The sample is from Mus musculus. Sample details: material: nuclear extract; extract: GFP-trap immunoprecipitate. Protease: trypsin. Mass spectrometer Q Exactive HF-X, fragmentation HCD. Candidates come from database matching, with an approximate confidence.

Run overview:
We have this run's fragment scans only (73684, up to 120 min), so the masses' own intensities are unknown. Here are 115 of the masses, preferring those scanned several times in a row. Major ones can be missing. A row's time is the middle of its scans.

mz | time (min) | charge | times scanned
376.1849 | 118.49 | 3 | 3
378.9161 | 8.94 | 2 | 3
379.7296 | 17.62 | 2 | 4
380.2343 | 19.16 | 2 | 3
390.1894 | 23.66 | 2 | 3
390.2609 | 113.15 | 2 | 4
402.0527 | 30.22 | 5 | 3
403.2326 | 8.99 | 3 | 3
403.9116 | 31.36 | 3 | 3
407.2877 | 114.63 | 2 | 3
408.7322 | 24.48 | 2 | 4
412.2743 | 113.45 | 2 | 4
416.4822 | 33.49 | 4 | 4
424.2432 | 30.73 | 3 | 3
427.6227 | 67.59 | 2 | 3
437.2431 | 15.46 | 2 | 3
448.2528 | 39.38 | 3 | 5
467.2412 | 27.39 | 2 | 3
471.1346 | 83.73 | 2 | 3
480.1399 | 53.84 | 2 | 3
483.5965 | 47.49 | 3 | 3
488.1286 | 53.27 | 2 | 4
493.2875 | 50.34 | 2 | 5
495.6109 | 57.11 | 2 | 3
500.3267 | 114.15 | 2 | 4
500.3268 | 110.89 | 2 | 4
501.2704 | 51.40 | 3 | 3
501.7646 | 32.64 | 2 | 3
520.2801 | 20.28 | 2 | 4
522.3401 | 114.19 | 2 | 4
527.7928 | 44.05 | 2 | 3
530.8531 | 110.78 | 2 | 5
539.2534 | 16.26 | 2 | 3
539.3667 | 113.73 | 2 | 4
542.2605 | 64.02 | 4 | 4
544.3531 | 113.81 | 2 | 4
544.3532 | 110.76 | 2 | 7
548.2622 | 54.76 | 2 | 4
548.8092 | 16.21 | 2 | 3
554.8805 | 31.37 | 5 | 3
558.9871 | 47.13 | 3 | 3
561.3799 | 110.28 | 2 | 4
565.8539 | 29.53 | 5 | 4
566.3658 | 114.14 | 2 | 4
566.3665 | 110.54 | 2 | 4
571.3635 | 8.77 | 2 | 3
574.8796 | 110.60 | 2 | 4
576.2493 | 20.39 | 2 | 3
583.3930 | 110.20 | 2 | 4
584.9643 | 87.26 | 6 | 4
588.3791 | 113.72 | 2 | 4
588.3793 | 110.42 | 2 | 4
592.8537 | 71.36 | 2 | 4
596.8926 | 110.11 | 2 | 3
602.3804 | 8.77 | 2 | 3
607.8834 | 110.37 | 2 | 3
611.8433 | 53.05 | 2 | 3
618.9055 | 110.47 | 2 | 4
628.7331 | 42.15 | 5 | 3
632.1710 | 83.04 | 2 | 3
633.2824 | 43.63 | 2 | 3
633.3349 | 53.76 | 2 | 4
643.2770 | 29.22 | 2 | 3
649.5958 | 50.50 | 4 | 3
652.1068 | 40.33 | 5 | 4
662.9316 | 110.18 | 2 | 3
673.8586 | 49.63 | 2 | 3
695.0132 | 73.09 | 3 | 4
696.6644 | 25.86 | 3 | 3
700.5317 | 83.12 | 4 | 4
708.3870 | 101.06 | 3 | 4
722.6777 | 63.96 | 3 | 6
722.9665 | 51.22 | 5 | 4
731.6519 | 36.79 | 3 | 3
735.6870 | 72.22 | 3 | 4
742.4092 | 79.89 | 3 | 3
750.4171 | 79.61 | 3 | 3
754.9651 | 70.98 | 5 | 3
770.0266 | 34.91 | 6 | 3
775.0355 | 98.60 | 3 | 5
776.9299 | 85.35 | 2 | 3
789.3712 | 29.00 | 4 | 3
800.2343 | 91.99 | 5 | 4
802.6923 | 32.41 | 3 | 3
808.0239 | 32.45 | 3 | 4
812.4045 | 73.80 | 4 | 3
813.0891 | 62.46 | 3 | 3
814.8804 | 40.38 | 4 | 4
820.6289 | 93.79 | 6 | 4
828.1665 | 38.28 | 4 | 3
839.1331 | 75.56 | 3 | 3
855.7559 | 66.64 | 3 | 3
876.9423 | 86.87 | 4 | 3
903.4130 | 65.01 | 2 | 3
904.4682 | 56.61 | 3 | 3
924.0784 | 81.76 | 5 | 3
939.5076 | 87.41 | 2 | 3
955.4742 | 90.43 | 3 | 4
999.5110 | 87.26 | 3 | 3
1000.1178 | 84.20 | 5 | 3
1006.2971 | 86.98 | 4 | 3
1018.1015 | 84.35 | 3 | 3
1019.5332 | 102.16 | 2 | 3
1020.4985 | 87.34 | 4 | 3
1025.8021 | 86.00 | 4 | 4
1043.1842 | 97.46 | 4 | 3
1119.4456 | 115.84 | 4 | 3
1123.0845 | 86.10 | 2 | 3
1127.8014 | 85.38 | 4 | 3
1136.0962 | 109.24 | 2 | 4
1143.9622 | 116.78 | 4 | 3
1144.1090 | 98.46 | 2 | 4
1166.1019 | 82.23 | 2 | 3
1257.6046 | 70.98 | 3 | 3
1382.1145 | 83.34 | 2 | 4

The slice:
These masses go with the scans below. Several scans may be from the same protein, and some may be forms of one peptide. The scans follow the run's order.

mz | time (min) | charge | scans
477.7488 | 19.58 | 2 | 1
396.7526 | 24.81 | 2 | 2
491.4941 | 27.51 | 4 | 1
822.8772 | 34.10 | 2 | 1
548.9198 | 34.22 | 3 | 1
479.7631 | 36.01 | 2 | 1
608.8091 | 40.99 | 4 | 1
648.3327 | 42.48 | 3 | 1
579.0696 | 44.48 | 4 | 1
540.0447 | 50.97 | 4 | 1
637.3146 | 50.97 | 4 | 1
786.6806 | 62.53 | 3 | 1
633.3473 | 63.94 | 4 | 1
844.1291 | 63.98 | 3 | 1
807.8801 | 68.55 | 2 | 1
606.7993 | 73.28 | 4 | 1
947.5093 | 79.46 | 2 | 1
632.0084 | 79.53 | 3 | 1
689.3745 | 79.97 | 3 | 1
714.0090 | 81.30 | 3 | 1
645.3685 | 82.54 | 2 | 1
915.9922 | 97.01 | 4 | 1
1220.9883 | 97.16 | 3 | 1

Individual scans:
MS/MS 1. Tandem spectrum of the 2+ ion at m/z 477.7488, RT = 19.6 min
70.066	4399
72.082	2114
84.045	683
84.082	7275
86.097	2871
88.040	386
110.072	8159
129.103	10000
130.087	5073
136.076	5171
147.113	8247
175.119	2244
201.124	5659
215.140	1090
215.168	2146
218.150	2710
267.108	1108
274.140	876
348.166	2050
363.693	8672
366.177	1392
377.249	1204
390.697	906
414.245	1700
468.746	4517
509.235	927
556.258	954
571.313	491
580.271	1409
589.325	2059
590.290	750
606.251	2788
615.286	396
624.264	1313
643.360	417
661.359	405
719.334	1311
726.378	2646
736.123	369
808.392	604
First choice: EVHEELAK (99%)
Peak labels: 72.082 -> imm(V); 84.045 -> imm(E-H2O); 84.082 -> imm(K-NH3); 86.097 -> imm(L/I); 110.072 -> imm(H); 129.103 -> y1-H2O; 130.087 -> y1-NH3; 147.113 -> y1; 201.124 -> a2; 218.150 -> y2; 267.108 -> internal-HE; 348.166 -> b3-H2O; 363.693 -> y6^2; 366.177 -> b3; 468.746 -> precursor-H2O^2; 509.235 -> internal-HEEL; 571.313 -> y5-H2O; 589.325 -> y5; 606.251 -> b5-H2O; 624.264 -> b5; 719.334 -> b6-H2O; 726.378 -> y6; 808.392 -> b7

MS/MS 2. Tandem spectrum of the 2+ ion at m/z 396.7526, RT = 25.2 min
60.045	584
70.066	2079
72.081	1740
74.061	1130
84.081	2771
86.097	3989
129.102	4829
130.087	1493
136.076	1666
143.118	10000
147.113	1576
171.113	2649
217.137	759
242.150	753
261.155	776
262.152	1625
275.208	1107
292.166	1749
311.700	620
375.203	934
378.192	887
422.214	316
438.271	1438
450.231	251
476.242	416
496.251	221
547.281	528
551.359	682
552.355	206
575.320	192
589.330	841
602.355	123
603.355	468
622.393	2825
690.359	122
First choice: GIAIYKK (98%)
Peak labels: 84.081 -> imm(K-NH3); 86.097 -> imm(L/I); 129.102 -> y1-H2O; 130.087 -> y1-NH3; 136.076 -> imm(Y); 143.118 -> a2; 147.113 -> y1; 171.113 -> b2; 242.150 -> b3; 275.208 -> y2; 292.166 -> internal-YK; 311.700 -> y5^2; 438.271 -> y3; 551.359 -> y4; 622.393 -> y5

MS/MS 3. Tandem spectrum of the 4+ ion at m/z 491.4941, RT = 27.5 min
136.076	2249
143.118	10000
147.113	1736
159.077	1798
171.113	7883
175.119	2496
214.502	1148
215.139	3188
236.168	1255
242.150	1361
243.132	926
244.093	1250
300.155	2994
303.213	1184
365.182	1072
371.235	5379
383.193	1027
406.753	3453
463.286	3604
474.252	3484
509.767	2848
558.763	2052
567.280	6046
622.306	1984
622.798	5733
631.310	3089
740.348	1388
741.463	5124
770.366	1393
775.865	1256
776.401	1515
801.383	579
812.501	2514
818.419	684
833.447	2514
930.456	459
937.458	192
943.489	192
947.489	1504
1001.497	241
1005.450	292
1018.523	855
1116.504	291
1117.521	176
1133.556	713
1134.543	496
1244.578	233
First choice: AVELASMQDANGSEEKRK (99%)
Peak labels: 143.118 -> a2; 147.113 -> y1; 159.077 -> internal-AS; 171.113 -> b2; 215.139 -> internal-EL-CO; 243.132 -> internal-EL; 244.093 -> internal-QD; 300.155 -> b3; 303.213 -> y2; 474.252 -> y8^2; 509.767 -> y9^2; 558.763 -> y10-NH3^2; 567.280 -> y10^2; 622.306 -> y11-H2O^2; 622.798 -> y11-NH3^2; 631.310 -> y11^2; 740.348 -> y13^2; 775.865 -> y14^2; 833.447 -> y7; 930.456 -> y8-NH3; 937.458 -> y17-H2O^2; 947.489 -> y8; 1001.497 -> y9-NH3; 1018.523 -> y9; 1133.556 -> y10; 1244.578 -> y11-NH3

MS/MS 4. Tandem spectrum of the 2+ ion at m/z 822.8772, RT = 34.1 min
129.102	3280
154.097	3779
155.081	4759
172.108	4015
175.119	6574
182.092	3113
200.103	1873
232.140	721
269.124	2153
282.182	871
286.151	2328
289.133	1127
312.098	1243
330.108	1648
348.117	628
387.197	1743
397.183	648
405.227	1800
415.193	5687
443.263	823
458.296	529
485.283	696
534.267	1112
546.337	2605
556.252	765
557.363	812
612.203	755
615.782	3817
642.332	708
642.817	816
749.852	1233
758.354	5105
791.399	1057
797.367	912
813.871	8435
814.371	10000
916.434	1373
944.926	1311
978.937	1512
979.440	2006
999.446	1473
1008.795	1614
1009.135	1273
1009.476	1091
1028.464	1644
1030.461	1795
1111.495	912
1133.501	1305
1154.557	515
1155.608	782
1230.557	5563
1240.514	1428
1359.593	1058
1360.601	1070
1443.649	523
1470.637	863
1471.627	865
First choice: EREPPAMGNEEVMR (99%)
Peak labels: 175.119 -> y1; 269.124 -> b2-NH3; 286.151 -> b2; 289.133 -> y2-NH3; 387.197 -> a3; 397.183 -> b3-H2O; 405.227 -> y3; 415.193 -> b3; 534.267 -> y4; 556.252 -> b10^2; 615.782 -> y11^2; 749.852 -> y13-NH3^2; 758.354 -> y13^2; 813.871 -> precursor-H2O^2; 814.371 -> precursor-NH3^2; 1111.495 -> b10; 1133.501 -> y10; 1230.557 -> y11; 1240.514 -> b11; 1359.593 -> y12; 1360.601 -> y12 13C; 1470.637 -> b13

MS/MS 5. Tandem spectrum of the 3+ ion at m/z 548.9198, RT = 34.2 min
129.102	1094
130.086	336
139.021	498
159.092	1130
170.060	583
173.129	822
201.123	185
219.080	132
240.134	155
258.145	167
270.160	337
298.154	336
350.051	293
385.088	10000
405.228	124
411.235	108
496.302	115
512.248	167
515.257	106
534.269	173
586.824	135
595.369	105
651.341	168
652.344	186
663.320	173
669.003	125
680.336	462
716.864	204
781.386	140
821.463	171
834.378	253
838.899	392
First choice: EREPPAMGNEEVMR (90%)
Peak labels: 405.228 -> y3; 512.248 -> b4; 534.269 -> y4; 652.344 -> a6; 663.320 -> y5; 680.336 -> b6; 834.378 -> y7

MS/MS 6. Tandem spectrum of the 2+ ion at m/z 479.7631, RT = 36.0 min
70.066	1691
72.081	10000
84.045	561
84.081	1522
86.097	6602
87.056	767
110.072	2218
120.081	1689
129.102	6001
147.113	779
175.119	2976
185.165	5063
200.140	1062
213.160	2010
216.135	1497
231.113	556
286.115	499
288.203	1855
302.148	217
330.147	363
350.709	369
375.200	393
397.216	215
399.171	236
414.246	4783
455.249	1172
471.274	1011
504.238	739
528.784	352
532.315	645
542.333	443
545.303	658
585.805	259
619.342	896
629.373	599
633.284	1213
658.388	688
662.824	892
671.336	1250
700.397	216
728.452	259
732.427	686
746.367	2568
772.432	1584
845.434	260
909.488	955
First choice: LVIEEAER (99%)
Peak labels: 72.081 -> imm(V); 84.045 -> imm(E-H2O); 86.097 -> imm(L/I); 175.119 -> y1; 185.165 -> a2; 213.160 -> b2; 375.200 -> y3; 504.238 -> y4; 633.284 -> y5; 746.367 -> y6; 845.434 -> y7

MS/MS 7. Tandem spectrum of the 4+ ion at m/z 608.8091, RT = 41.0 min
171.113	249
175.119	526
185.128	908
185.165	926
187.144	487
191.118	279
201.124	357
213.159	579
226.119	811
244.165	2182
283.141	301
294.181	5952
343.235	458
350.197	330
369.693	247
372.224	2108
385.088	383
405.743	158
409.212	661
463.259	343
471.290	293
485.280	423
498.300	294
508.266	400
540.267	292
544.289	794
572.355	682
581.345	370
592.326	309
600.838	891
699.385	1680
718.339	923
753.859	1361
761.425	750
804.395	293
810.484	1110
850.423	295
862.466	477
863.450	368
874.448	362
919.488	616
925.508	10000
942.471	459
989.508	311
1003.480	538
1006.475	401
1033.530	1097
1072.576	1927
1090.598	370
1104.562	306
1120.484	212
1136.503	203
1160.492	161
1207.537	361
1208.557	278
First choice: GNKPGGPQLDHYGNAVQPMVPQK (60%)
Peak labels: 283.141 -> b3-NH3; 350.197 -> y6^2; 372.224 -> y3; 471.290 -> y4; 699.385 -> y6; 718.339 -> b14^2; 753.859 -> b15^2

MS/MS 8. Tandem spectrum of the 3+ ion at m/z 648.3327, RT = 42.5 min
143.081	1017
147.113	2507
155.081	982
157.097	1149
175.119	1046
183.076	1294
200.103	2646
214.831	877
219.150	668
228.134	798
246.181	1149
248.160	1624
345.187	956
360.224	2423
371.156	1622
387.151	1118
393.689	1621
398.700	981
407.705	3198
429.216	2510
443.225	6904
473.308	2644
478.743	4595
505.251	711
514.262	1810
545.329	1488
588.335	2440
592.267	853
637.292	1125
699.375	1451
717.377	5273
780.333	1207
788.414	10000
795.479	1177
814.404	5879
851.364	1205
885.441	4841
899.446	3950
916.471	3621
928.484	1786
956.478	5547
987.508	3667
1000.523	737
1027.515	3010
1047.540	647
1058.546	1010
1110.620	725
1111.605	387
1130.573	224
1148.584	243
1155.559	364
First choice: STRVPGTDAAAQAEDLNVK (99%)
Peak labels: 143.081 -> internal-AA; 147.113 -> y1; 155.081 -> internal-PG; 200.103 -> internal-AQ; 228.134 -> internal-LN; 246.181 -> y2; 345.187 -> b3; 360.224 -> y3; 371.156 -> internal-PGTD; 398.700 -> b8-H2O^2; 407.705 -> b8^2; 443.225 -> b9^2; 473.308 -> y4; 478.743 -> b10^2; 505.251 -> b11-H2O^2; 514.262 -> b11^2; 588.335 -> y5; 699.375 -> b7; 717.377 -> y6; 788.414 -> y7; 814.404 -> b8; 885.441 -> b9; 899.446 -> y8-NH3; 916.471 -> y8; 928.484 -> y18^2; 956.478 -> b10; 987.508 -> y9; 1027.515 -> b11; 1058.546 -> y10

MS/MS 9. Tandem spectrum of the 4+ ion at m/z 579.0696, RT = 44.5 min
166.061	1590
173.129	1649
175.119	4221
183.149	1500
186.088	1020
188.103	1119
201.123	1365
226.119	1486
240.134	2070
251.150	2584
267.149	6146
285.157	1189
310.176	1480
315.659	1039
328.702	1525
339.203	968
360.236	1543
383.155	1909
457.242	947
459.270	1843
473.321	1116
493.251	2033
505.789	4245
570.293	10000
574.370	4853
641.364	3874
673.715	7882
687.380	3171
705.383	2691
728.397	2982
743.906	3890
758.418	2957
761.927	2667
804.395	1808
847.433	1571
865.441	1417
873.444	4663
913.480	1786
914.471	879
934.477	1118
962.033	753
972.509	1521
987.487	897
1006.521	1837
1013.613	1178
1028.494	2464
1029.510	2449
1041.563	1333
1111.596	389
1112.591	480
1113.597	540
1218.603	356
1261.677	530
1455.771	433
First choice: FFPPLQKPESEPDKVTIGKR (90%)
Peak labels: 175.119 -> y1; 267.149 -> a2; 339.203 -> internal-PLQ; 360.236 -> y3; 473.321 -> y4; 574.370 -> y5; 641.364 -> y17^3; 673.715 -> y18^3; 728.397 -> y13^2; 1013.613 -> y9

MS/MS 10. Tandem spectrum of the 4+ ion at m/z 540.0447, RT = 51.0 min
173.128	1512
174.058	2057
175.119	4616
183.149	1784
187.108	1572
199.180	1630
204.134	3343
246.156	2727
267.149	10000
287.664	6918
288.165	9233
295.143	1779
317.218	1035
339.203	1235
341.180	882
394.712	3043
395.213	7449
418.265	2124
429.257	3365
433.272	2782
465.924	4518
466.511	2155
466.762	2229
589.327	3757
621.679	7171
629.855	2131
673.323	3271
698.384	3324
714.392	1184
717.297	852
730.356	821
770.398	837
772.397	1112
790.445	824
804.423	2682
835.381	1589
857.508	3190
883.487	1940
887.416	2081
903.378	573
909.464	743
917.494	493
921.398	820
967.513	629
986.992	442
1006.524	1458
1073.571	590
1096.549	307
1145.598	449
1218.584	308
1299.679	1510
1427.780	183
Compared with scan 9, the neutral mass is about 156.10 Da lighter. Moved by the same mass, divided by the ion's charge: scan 9's y3 to 204.134 (y2 here), y4 to 317.218 (y3 here), y5 to 418.265 (y4 here), y9 to 857.508 (y8 here), y17^3 to 589.327 (y16^3 here).
First choice: FFPPLQKPESEPDKVTIGK (99%)
Peak labels: 187.108 -> y2-NH3; 204.134 -> y2; 267.149 -> a2; 295.143 -> b2; 317.218 -> y3; 339.203 -> internal-PLQ; 341.180 -> internal-PDK; 418.265 -> y4; 429.257 -> y8^2; 466.511 -> y17^4; 466.762 -> y17^4 13C; 589.327 -> y16^3; 621.679 -> y17^3; 714.392 -> y13^2; 857.508 -> y8; 883.487 -> y16^2; 1299.679 -> y12; 1427.780 -> y13

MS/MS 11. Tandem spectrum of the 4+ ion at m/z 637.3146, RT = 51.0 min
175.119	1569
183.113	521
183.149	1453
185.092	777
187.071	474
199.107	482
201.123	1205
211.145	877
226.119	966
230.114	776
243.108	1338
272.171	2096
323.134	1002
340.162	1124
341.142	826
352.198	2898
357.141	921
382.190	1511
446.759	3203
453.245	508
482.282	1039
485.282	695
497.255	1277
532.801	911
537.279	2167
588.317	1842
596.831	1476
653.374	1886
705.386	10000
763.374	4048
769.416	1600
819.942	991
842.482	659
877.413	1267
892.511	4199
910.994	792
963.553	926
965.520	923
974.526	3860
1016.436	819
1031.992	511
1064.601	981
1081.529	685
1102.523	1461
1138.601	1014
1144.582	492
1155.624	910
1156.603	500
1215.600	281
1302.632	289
First choice: AANQVEETLHTHLPQNPETNFR (90%)
Peak labels: 175.119 -> y1; 382.190 -> y6^2; 537.279 -> y4; 763.374 -> y6; 877.413 -> y7; 1031.992 -> y17^2; 1081.529 -> y18^2; 1102.523 -> y9; 1215.600 -> y10

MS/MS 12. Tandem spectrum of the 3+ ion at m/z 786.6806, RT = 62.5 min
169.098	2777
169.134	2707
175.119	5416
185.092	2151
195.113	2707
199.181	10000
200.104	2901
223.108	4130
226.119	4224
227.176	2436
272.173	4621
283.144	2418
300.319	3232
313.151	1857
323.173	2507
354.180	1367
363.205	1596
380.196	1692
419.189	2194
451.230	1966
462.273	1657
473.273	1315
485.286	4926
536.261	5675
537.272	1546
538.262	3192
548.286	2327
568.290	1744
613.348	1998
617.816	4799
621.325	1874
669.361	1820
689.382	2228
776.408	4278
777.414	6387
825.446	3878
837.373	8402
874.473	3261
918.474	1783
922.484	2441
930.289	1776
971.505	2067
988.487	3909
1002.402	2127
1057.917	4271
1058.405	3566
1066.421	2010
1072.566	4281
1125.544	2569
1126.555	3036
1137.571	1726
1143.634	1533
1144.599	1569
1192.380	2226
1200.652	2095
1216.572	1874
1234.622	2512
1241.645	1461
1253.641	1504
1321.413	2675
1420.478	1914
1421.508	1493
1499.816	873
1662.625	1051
First choice: LIQNNLGGKVEDFCCE(-h2o)ECM(ox)SK (15%) or LIQNNLGGKVEDFCCEE(-h2o)CM(ox)SK (15%) or LIQNNLGGKVEDFCCEECM(ox)S(-h2o)K (10%)
Peak labels (top candidate): 199.181 -> a2; 227.176 -> b2; 930.289 -> y8; 1002.402 -> y18^2; 1057.917 -> y19-NH3^2; 1066.421 -> y19^2; 1192.380 -> y10; 1321.413 -> y11; 1420.478 -> y12; 1662.625 -> y15

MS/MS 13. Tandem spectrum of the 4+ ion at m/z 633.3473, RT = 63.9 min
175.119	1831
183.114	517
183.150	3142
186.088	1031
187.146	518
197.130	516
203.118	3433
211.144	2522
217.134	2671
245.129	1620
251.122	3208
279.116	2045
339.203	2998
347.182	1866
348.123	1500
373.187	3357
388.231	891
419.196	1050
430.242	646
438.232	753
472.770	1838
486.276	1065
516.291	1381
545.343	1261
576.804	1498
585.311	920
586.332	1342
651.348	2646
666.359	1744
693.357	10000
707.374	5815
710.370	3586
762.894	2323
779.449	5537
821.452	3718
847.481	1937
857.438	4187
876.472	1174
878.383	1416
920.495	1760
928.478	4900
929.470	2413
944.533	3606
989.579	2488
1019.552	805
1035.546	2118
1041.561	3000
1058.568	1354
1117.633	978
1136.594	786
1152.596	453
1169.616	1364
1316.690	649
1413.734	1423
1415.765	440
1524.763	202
First choice: KPPNQTLPLQPFQLAFGHQVNR (99%)
Peak labels: 175.119 -> y1; 183.150 -> internal-LP-CO; 211.144 -> internal-LP; 217.134 -> internal-PF-CO; 245.129 -> internal-PF; 339.203 -> internal-PLQ; 373.187 -> internal-QPF; 388.231 -> y3; 430.242 -> b8-NH3^2; 516.291 -> y4; 576.804 -> y10-NH3^2; 585.311 -> y10^2; 651.348 -> internal-PPNQTL; 666.359 -> b6; 707.374 -> y12^2; 710.370 -> y6; 762.894 -> y13-NH3^2; 779.449 -> b7; 857.438 -> y7; 876.472 -> y15^2; 928.478 -> y8; 989.579 -> b9; 1041.561 -> y9; 1117.633 -> b10; 1152.596 -> y10-NH3; 1169.616 -> y10; 1316.690 -> y11; 1413.734 -> y12; 1524.763 -> y13-NH3

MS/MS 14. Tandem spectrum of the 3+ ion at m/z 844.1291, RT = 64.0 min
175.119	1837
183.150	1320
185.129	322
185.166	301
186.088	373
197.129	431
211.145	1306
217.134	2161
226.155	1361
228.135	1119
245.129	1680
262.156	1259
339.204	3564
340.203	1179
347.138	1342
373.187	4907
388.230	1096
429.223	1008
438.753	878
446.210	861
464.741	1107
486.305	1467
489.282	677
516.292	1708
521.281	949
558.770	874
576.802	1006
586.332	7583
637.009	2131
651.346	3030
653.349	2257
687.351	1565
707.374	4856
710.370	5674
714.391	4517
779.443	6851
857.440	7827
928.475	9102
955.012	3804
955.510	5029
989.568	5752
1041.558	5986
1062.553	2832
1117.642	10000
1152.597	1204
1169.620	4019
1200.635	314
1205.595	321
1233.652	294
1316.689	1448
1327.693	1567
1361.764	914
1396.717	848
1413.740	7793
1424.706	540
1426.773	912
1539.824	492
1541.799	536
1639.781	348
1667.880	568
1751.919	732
Same neutral mass as scan 13, in a different charge state and at about the same time. The peaks in common include scan 13's y6, y7, y8, y9, y10, y11, y12 and y12^2.
First choice: KPPNQTLPLQPFQLAFGHQVNR (99%)
Peak labels: 175.119 -> y1; 183.150 -> internal-LP-CO; 185.129 -> internal-LA; 211.145 -> internal-LP; 217.134 -> internal-PF-CO; 226.155 -> b2; 228.135 -> internal-QV; 245.129 -> internal-PF; 339.204 -> internal-PLQ; 373.187 -> internal-QPF; 388.230 -> y3; 429.223 -> y7^2; 438.753 -> b8^2; 464.741 -> y8^2; 516.292 -> y4; 521.281 -> y9^2; 576.802 -> y10-NH3^2; 651.346 -> internal-PPNQTL; 653.349 -> y5; 707.374 -> y12^2; 710.370 -> y6; 779.443 -> b7; 857.440 -> y7; 928.475 -> y8; 1041.558 -> y9; 1117.642 -> b10; 1152.597 -> y10-NH3; 1169.620 -> y10; 1316.689 -> y11; 1361.764 -> b12; 1396.717 -> y12-NH3; 1413.740 -> y12; 1541.799 -> y13

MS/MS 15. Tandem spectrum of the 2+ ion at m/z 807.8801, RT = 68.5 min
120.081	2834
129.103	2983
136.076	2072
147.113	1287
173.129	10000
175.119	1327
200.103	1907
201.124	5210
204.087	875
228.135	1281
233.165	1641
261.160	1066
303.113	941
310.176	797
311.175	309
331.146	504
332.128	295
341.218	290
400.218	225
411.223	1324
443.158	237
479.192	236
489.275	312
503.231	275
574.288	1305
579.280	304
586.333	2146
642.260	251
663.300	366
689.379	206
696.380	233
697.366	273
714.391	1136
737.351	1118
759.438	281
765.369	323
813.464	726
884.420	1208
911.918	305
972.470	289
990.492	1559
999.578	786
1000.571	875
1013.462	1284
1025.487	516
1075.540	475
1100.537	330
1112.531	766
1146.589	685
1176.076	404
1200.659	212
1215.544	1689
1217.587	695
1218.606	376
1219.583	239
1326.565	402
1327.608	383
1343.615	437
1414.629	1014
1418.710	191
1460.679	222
First choice: TVAQCVEFYYTYK (99%)
Peak labels: 120.081 -> imm(F); 129.103 -> y1-H2O; 136.076 -> imm(Y); 147.113 -> y1; 173.129 -> a2; 200.103 -> internal-AQ; 201.124 -> b2; 303.113 -> internal-AQC; 310.176 -> y2; 331.146 -> internal-QCV; 332.128 -> internal-CVE; 400.218 -> b4; 411.223 -> y3; 503.231 -> b5; 574.288 -> y4; 663.300 -> y10-H2O^2; 737.351 -> y5; 884.420 -> y6; 1013.462 -> y7; 1112.531 -> y8; 1215.544 -> y9; 1326.565 -> y10-NH3; 1414.629 -> y11

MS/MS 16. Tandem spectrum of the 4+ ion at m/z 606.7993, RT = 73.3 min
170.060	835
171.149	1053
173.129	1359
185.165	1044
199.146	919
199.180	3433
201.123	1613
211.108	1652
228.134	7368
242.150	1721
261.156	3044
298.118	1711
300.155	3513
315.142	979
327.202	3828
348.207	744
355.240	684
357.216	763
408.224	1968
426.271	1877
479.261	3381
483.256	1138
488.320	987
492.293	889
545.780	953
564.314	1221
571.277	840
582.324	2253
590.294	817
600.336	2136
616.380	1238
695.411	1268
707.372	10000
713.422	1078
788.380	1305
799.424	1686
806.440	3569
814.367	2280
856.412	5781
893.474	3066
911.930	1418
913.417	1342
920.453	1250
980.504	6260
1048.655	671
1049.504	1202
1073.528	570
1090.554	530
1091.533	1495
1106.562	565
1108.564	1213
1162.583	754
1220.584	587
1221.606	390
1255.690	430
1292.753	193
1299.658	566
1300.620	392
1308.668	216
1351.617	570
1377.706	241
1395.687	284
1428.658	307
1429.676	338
First choice: ADLVWQPWEHLESSWEKQR (90%)
Peak labels: 300.155 -> b3; 571.277 -> y13^3; 856.412 -> y13^2; 911.930 -> y14-NH3^2; 920.453 -> y7; 1049.504 -> y8; 1162.583 -> y9; 1299.658 -> y10
Likely interfering peptide: VQVVSSLQSSVVEAFNK, charge 3, m/z 607.66; its peaks: 228.134 -> b2; 261.156 -> y2; 327.202 -> b3; 408.224 -> y3; 426.271 -> b4; 479.261 -> y4; 600.336 -> b6; 707.372 -> y6; 713.422 -> b7; 806.440 -> y7; 893.474 -> y8; 980.504 -> y9; 1108.564 -> y10

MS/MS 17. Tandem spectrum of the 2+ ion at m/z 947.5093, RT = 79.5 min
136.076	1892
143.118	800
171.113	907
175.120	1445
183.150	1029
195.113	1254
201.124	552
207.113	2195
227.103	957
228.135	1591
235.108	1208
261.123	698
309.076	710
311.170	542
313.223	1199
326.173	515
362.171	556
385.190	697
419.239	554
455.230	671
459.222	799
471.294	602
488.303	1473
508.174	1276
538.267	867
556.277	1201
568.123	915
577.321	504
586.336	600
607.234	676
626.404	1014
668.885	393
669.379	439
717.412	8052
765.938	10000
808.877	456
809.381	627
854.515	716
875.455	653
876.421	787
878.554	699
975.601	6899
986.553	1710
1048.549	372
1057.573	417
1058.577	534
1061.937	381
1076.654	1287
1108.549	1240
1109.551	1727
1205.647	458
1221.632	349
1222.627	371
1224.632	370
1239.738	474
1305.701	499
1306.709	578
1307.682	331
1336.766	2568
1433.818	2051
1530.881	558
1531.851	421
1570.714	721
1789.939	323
First choice: SFEPPPYTPPPILSPVR (99%)
Peak labels: 136.076 -> imm(Y); 175.120 -> y1; 195.113 -> internal-PP; 201.124 -> internal-LS; 207.113 -> a2; 227.103 -> internal-EP; 235.108 -> b2; 261.123 -> internal-PY; 362.171 -> internal-PYT; 455.230 -> internal-PPPY; 459.222 -> internal-PPYT; 488.303 -> y9^2; 556.277 -> internal-PPPYT; 668.885 -> y12^2; 717.412 -> y13^2; 765.938 -> y14^2; 878.554 -> y8; 975.601 -> y9; 1076.654 -> y10; 1336.766 -> y12; 1433.818 -> y13; 1530.881 -> y14; 1789.939 -> y16-NH3

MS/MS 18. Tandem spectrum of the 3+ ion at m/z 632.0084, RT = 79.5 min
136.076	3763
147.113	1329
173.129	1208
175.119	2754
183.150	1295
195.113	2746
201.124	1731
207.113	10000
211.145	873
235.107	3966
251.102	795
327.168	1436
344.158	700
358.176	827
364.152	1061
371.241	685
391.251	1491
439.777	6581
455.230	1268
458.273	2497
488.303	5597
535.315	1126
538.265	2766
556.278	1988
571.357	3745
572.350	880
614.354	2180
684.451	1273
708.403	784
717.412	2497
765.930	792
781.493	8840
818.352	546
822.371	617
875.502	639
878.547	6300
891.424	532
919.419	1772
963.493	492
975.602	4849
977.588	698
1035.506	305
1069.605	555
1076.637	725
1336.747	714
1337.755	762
Same neutral mass as scan 17, at another charge and at about the same time. The peaks in common include scan 17's b2, y1, y8, y9, y9^2 and y13^2.
First choice: SFEPPPYTPPPILSPVR (99%)
Peak labels: 136.076 -> imm(Y); 173.129 -> internal-LS-CO; 175.119 -> y1; 183.150 -> internal-PI-CO; 195.113 -> internal-PP; 201.124 -> internal-LS; 207.113 -> a2; 211.145 -> internal-PI; 235.107 -> b2; 358.176 -> internal-PPY; 364.152 -> b3; 371.241 -> y3; 391.251 -> y7^2; 439.777 -> y8^2; 455.230 -> internal-PPPY; 458.273 -> y4; 488.303 -> y9^2; 556.278 -> internal-PPPYT; 571.357 -> y5; 708.403 -> y13-H2O^2; 717.412 -> y13^2; 781.493 -> y7; 878.547 -> y8; 891.424 -> a8; 919.419 -> b8; 975.602 -> y9

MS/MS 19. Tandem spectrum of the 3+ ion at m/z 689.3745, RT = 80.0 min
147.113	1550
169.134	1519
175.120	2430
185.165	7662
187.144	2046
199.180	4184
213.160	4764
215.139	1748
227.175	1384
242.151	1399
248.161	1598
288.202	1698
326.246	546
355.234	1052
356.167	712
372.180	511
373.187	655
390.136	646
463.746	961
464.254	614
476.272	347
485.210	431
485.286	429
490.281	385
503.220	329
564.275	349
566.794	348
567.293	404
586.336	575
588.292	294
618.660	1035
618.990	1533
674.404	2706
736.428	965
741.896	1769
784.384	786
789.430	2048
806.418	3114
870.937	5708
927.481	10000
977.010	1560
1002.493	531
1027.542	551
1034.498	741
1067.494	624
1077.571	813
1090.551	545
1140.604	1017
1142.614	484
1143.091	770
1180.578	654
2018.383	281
First choice: LVIEEAERSIHDALCVIR (99%)
Peak labels: 175.120 -> y1; 185.165 -> a2; 213.160 -> b2; 288.202 -> y2; 326.246 -> b3; 463.746 -> y8^2; 490.281 -> y4; 586.336 -> y5-NH3; 618.660 -> y16^3; 618.990 -> y16^3 13C; 674.404 -> y6; 741.896 -> y13^2; 789.430 -> y7; 806.418 -> y14^2; 870.937 -> y15^2; 927.481 -> y16^2; 977.010 -> y17^2; 1027.542 -> b9

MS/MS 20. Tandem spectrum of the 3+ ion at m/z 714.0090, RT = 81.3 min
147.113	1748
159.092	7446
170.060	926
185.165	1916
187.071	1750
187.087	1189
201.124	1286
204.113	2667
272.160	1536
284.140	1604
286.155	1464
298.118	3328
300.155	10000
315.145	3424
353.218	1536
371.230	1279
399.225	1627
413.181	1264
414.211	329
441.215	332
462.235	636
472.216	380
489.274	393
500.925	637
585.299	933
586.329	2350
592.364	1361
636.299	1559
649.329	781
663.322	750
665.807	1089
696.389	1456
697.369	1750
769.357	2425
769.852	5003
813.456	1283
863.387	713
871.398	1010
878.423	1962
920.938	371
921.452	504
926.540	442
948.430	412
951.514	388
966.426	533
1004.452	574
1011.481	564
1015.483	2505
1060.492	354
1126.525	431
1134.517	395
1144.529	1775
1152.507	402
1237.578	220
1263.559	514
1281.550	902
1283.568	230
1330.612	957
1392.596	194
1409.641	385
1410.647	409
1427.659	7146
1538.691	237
Relative to scan 16, the neutral mass is about 284.16 Da lighter. Shared peaks include scan 16's b3. Shifted by that mass: scan 16's y7 to 636.299 (y5 here), y9 to 878.423 (y7 here), y10 to 1015.483 (y8 here).
First choice: ADLVWQPWEHLESSWEK (99%)
Peak labels: 147.113 -> y1; 159.092 -> imm(W); 187.071 -> b2; 272.160 -> a3; 284.140 -> internal-PW; 286.155 -> internal-VW; 300.155 -> b3; 315.145 -> internal-WQ; 371.230 -> a4; 399.225 -> b4; 413.181 -> internal-PWE; 414.211 -> internal-VWQ; 462.235 -> y3; 585.299 -> b5; 636.299 -> y5; 663.322 -> internal-PWEHL; 665.807 -> y10^2; 769.357 -> y12-H2O^2; 769.852 -> y12-NH3^2; 871.398 -> y13^2; 878.423 -> y7; 920.938 -> y14^2; 1015.483 -> y8; 1126.525 -> y9-H2O; 1144.529 -> y9; 1330.612 -> y10; 1409.641 -> y11-H2O; 1410.647 -> y11-H2O 13C; 1427.659 -> y11; 1538.691 -> y12-NH3

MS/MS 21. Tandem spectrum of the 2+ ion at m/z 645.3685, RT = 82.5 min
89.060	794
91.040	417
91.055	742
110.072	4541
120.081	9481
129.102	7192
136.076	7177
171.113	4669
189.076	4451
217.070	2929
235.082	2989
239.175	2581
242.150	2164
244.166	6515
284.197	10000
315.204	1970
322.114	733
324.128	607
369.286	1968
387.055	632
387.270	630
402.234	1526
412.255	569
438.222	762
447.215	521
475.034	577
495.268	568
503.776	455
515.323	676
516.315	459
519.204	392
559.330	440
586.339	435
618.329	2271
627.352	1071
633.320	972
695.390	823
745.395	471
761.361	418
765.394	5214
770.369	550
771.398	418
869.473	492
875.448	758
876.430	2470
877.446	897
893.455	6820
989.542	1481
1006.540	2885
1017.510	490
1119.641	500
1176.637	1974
First choice: IGLIQFCLSAPK (99%)
Peak labels: 120.081 -> imm(F); 129.102 -> y1-H2O; 171.113 -> b2; 242.150 -> internal-IQ; 244.166 -> y2; 284.197 -> b3; 315.204 -> y3; 402.234 -> y4; 412.255 -> internal-GLIQ; 438.222 -> y8-H2O^2; 503.776 -> y9^2; 515.323 -> y5; 618.329 -> y6; 765.394 -> y7; 875.448 -> y8-H2O; 876.430 -> y8-NH3; 893.455 -> y8; 1006.540 -> y9; 1176.637 -> y11

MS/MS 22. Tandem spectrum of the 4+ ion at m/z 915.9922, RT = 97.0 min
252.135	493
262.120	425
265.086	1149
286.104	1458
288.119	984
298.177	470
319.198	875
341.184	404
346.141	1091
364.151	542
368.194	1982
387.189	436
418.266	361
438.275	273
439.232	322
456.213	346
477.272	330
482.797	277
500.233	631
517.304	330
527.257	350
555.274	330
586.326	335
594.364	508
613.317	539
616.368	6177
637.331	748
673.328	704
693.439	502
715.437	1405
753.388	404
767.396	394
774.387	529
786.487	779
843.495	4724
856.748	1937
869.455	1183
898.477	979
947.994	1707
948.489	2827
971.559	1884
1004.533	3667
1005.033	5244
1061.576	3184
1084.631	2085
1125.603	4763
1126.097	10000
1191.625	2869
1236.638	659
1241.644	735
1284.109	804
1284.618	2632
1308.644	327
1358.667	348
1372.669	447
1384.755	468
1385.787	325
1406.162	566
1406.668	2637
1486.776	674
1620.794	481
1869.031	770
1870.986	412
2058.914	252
First choice: DSTPVIANVVSLASAPAAQPTANTNSVLQGAVPTVTAK (90%)
Peak labels: 286.104 -> b3-H2O; 298.177 -> internal-TPV; 319.198 -> y3; 368.194 -> internal-PAAQ; 418.266 -> y4; 477.272 -> y10-H2O^2; 500.233 -> b5; 594.364 -> internal-PVIANV; 613.317 -> b6; 616.368 -> y6; 715.437 -> y7; 786.487 -> y8; 843.495 -> y9; 971.559 -> y10; 1061.576 -> y22-NH3^2; 1084.631 -> y11; 1384.755 -> y14; 1869.031 -> y19

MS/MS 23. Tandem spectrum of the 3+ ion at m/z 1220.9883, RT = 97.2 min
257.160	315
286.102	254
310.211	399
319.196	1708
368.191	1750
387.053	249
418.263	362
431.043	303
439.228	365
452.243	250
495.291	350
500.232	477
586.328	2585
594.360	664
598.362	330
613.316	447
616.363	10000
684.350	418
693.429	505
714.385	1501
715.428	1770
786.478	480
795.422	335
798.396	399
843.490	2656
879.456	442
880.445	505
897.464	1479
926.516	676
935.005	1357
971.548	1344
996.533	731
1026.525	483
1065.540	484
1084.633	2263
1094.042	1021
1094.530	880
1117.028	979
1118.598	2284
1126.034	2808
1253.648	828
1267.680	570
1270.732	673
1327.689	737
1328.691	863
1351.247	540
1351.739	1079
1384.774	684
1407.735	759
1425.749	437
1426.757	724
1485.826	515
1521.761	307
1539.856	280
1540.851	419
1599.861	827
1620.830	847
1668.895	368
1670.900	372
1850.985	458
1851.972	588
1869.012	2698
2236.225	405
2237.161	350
Same neutral mass as scan 22, in a different charge state and at about the same time. The peaks in common include that scan's y4, y6, y7, y9, y10, y11, y14 and y19.
First choice: DSTPVIANVVSLASAPAAQPTANTNSVLQGAVPTVTAK (99%)
Peak labels: 286.102 -> b3-H2O; 310.211 -> internal-PVI; 319.196 -> y3; 368.191 -> internal-PAAQ; 418.263 -> y4; 495.291 -> internal-PVIAN; 500.232 -> b5; 594.360 -> internal-PVIANV; 613.316 -> b6; 616.363 -> y6; 684.350 -> b7; 715.428 -> y7; 798.396 -> b8; 843.490 -> y9; 879.456 -> b9-H2O; 880.445 -> b9-NH3; 897.464 -> b9; 935.005 -> y19^2; 971.548 -> y10; 996.533 -> b10; 1084.633 -> y11; 1118.598 -> y23^2; 1267.680 -> b13; 1270.732 -> y13; 1384.774 -> y14; 1407.735 -> b15-H2O; 1425.749 -> b15; 1426.757 -> b15 13C; 1485.826 -> y15; 1599.861 -> y16; 1670.900 -> y17; 1850.985 -> y19-H2O; 1851.972 -> y19-NH3; 1869.012 -> y19

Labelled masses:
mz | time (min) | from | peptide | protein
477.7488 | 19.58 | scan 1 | EVHEELAK | Zmym4
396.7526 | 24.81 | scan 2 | GIAIYKK | Mideas
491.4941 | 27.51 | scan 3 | AVELASMQDANGSEEKRK | Mideas
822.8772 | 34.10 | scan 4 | EREPPAMGNEEVMR | Mideas
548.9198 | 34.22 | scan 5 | EREPPAMGNEEVMR | Mideas
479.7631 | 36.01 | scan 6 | LVIEEAER | Cct4
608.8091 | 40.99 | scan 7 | GNKPGGPQLDHYGNAVQPMVPQK (uncertain) | Mideas, if the peptide is right
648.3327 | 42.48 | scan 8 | STRVPGTDAAAQAEDLNVK | Mideas
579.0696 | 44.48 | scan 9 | FFPPLQKPESEPDKVTIGKR | Zmym4
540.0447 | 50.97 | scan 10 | FFPPLQKPESEPDKVTIGK | Zmym4
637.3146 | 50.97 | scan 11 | AANQVEETLHTHLPQNPETNFR | Zmym4
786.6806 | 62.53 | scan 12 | LIQNNLGGKVEDFCCE(-h2o)ECM(ox)SK (only a guess) | Zmym4, if the peptide is right
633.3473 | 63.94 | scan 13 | KPPNQTLPLQPFQLAFGHQVNR | Mideas
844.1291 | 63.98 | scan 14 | KPPNQTLPLQPFQLAFGHQVNR | Mideas
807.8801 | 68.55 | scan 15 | TVAQCVEFYYTYK | Mideas
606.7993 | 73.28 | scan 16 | ADLVWQPWEHLESSWEKQR | Mideas
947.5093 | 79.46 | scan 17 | SFEPPPYTPPPILSPVR | Mideas
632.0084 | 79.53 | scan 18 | SFEPPPYTPPPILSPVR | Mideas
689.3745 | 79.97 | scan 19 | LVIEEAERSIHDALCVIR | Cct4
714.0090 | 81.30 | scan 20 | ADLVWQPWEHLESSWEK | Mideas
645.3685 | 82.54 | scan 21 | IGLIQFCLSAPK | Cct4
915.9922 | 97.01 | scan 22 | DSTPVIANVVSLASAPAAQPTANTNSVLQGAVPTVTAK | Zmym4
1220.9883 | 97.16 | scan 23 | DSTPVIANVVSLASAPAAQPTANTNSVLQGAVPTVTAK | Zmym4

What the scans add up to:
- Scans 1, 9, 10, 11, 22 and 23: 5 peptides of Zinc finger MYM-type protein 4 (Zmym4, A2A791). These scans cover residues 202-223, 882-919, 1426-1445 and 1530-1537 of its 1549 residues. Scan 12 may belong here too.
- Scans 2, 3, 4, 5, 8, 13, 14, 15, 16, 17, 18 and 20: 9 peptides of Mitotic deacetylase associated SANT domain protein (Mideas, E9Q2I4). These scans cover residues 209-230, 417-430, 468-485, 564-582, 640-656, 741-759, 836-842 and 855-867 of its 1089 residues. Scan 7 may belong here too.
- Scans 6, 19 and 21: 3 peptides of T-complex protein 1 subunit delta (Cct4, P80315). These scans cover residues 246-257 and 396-413 of its 539 residues.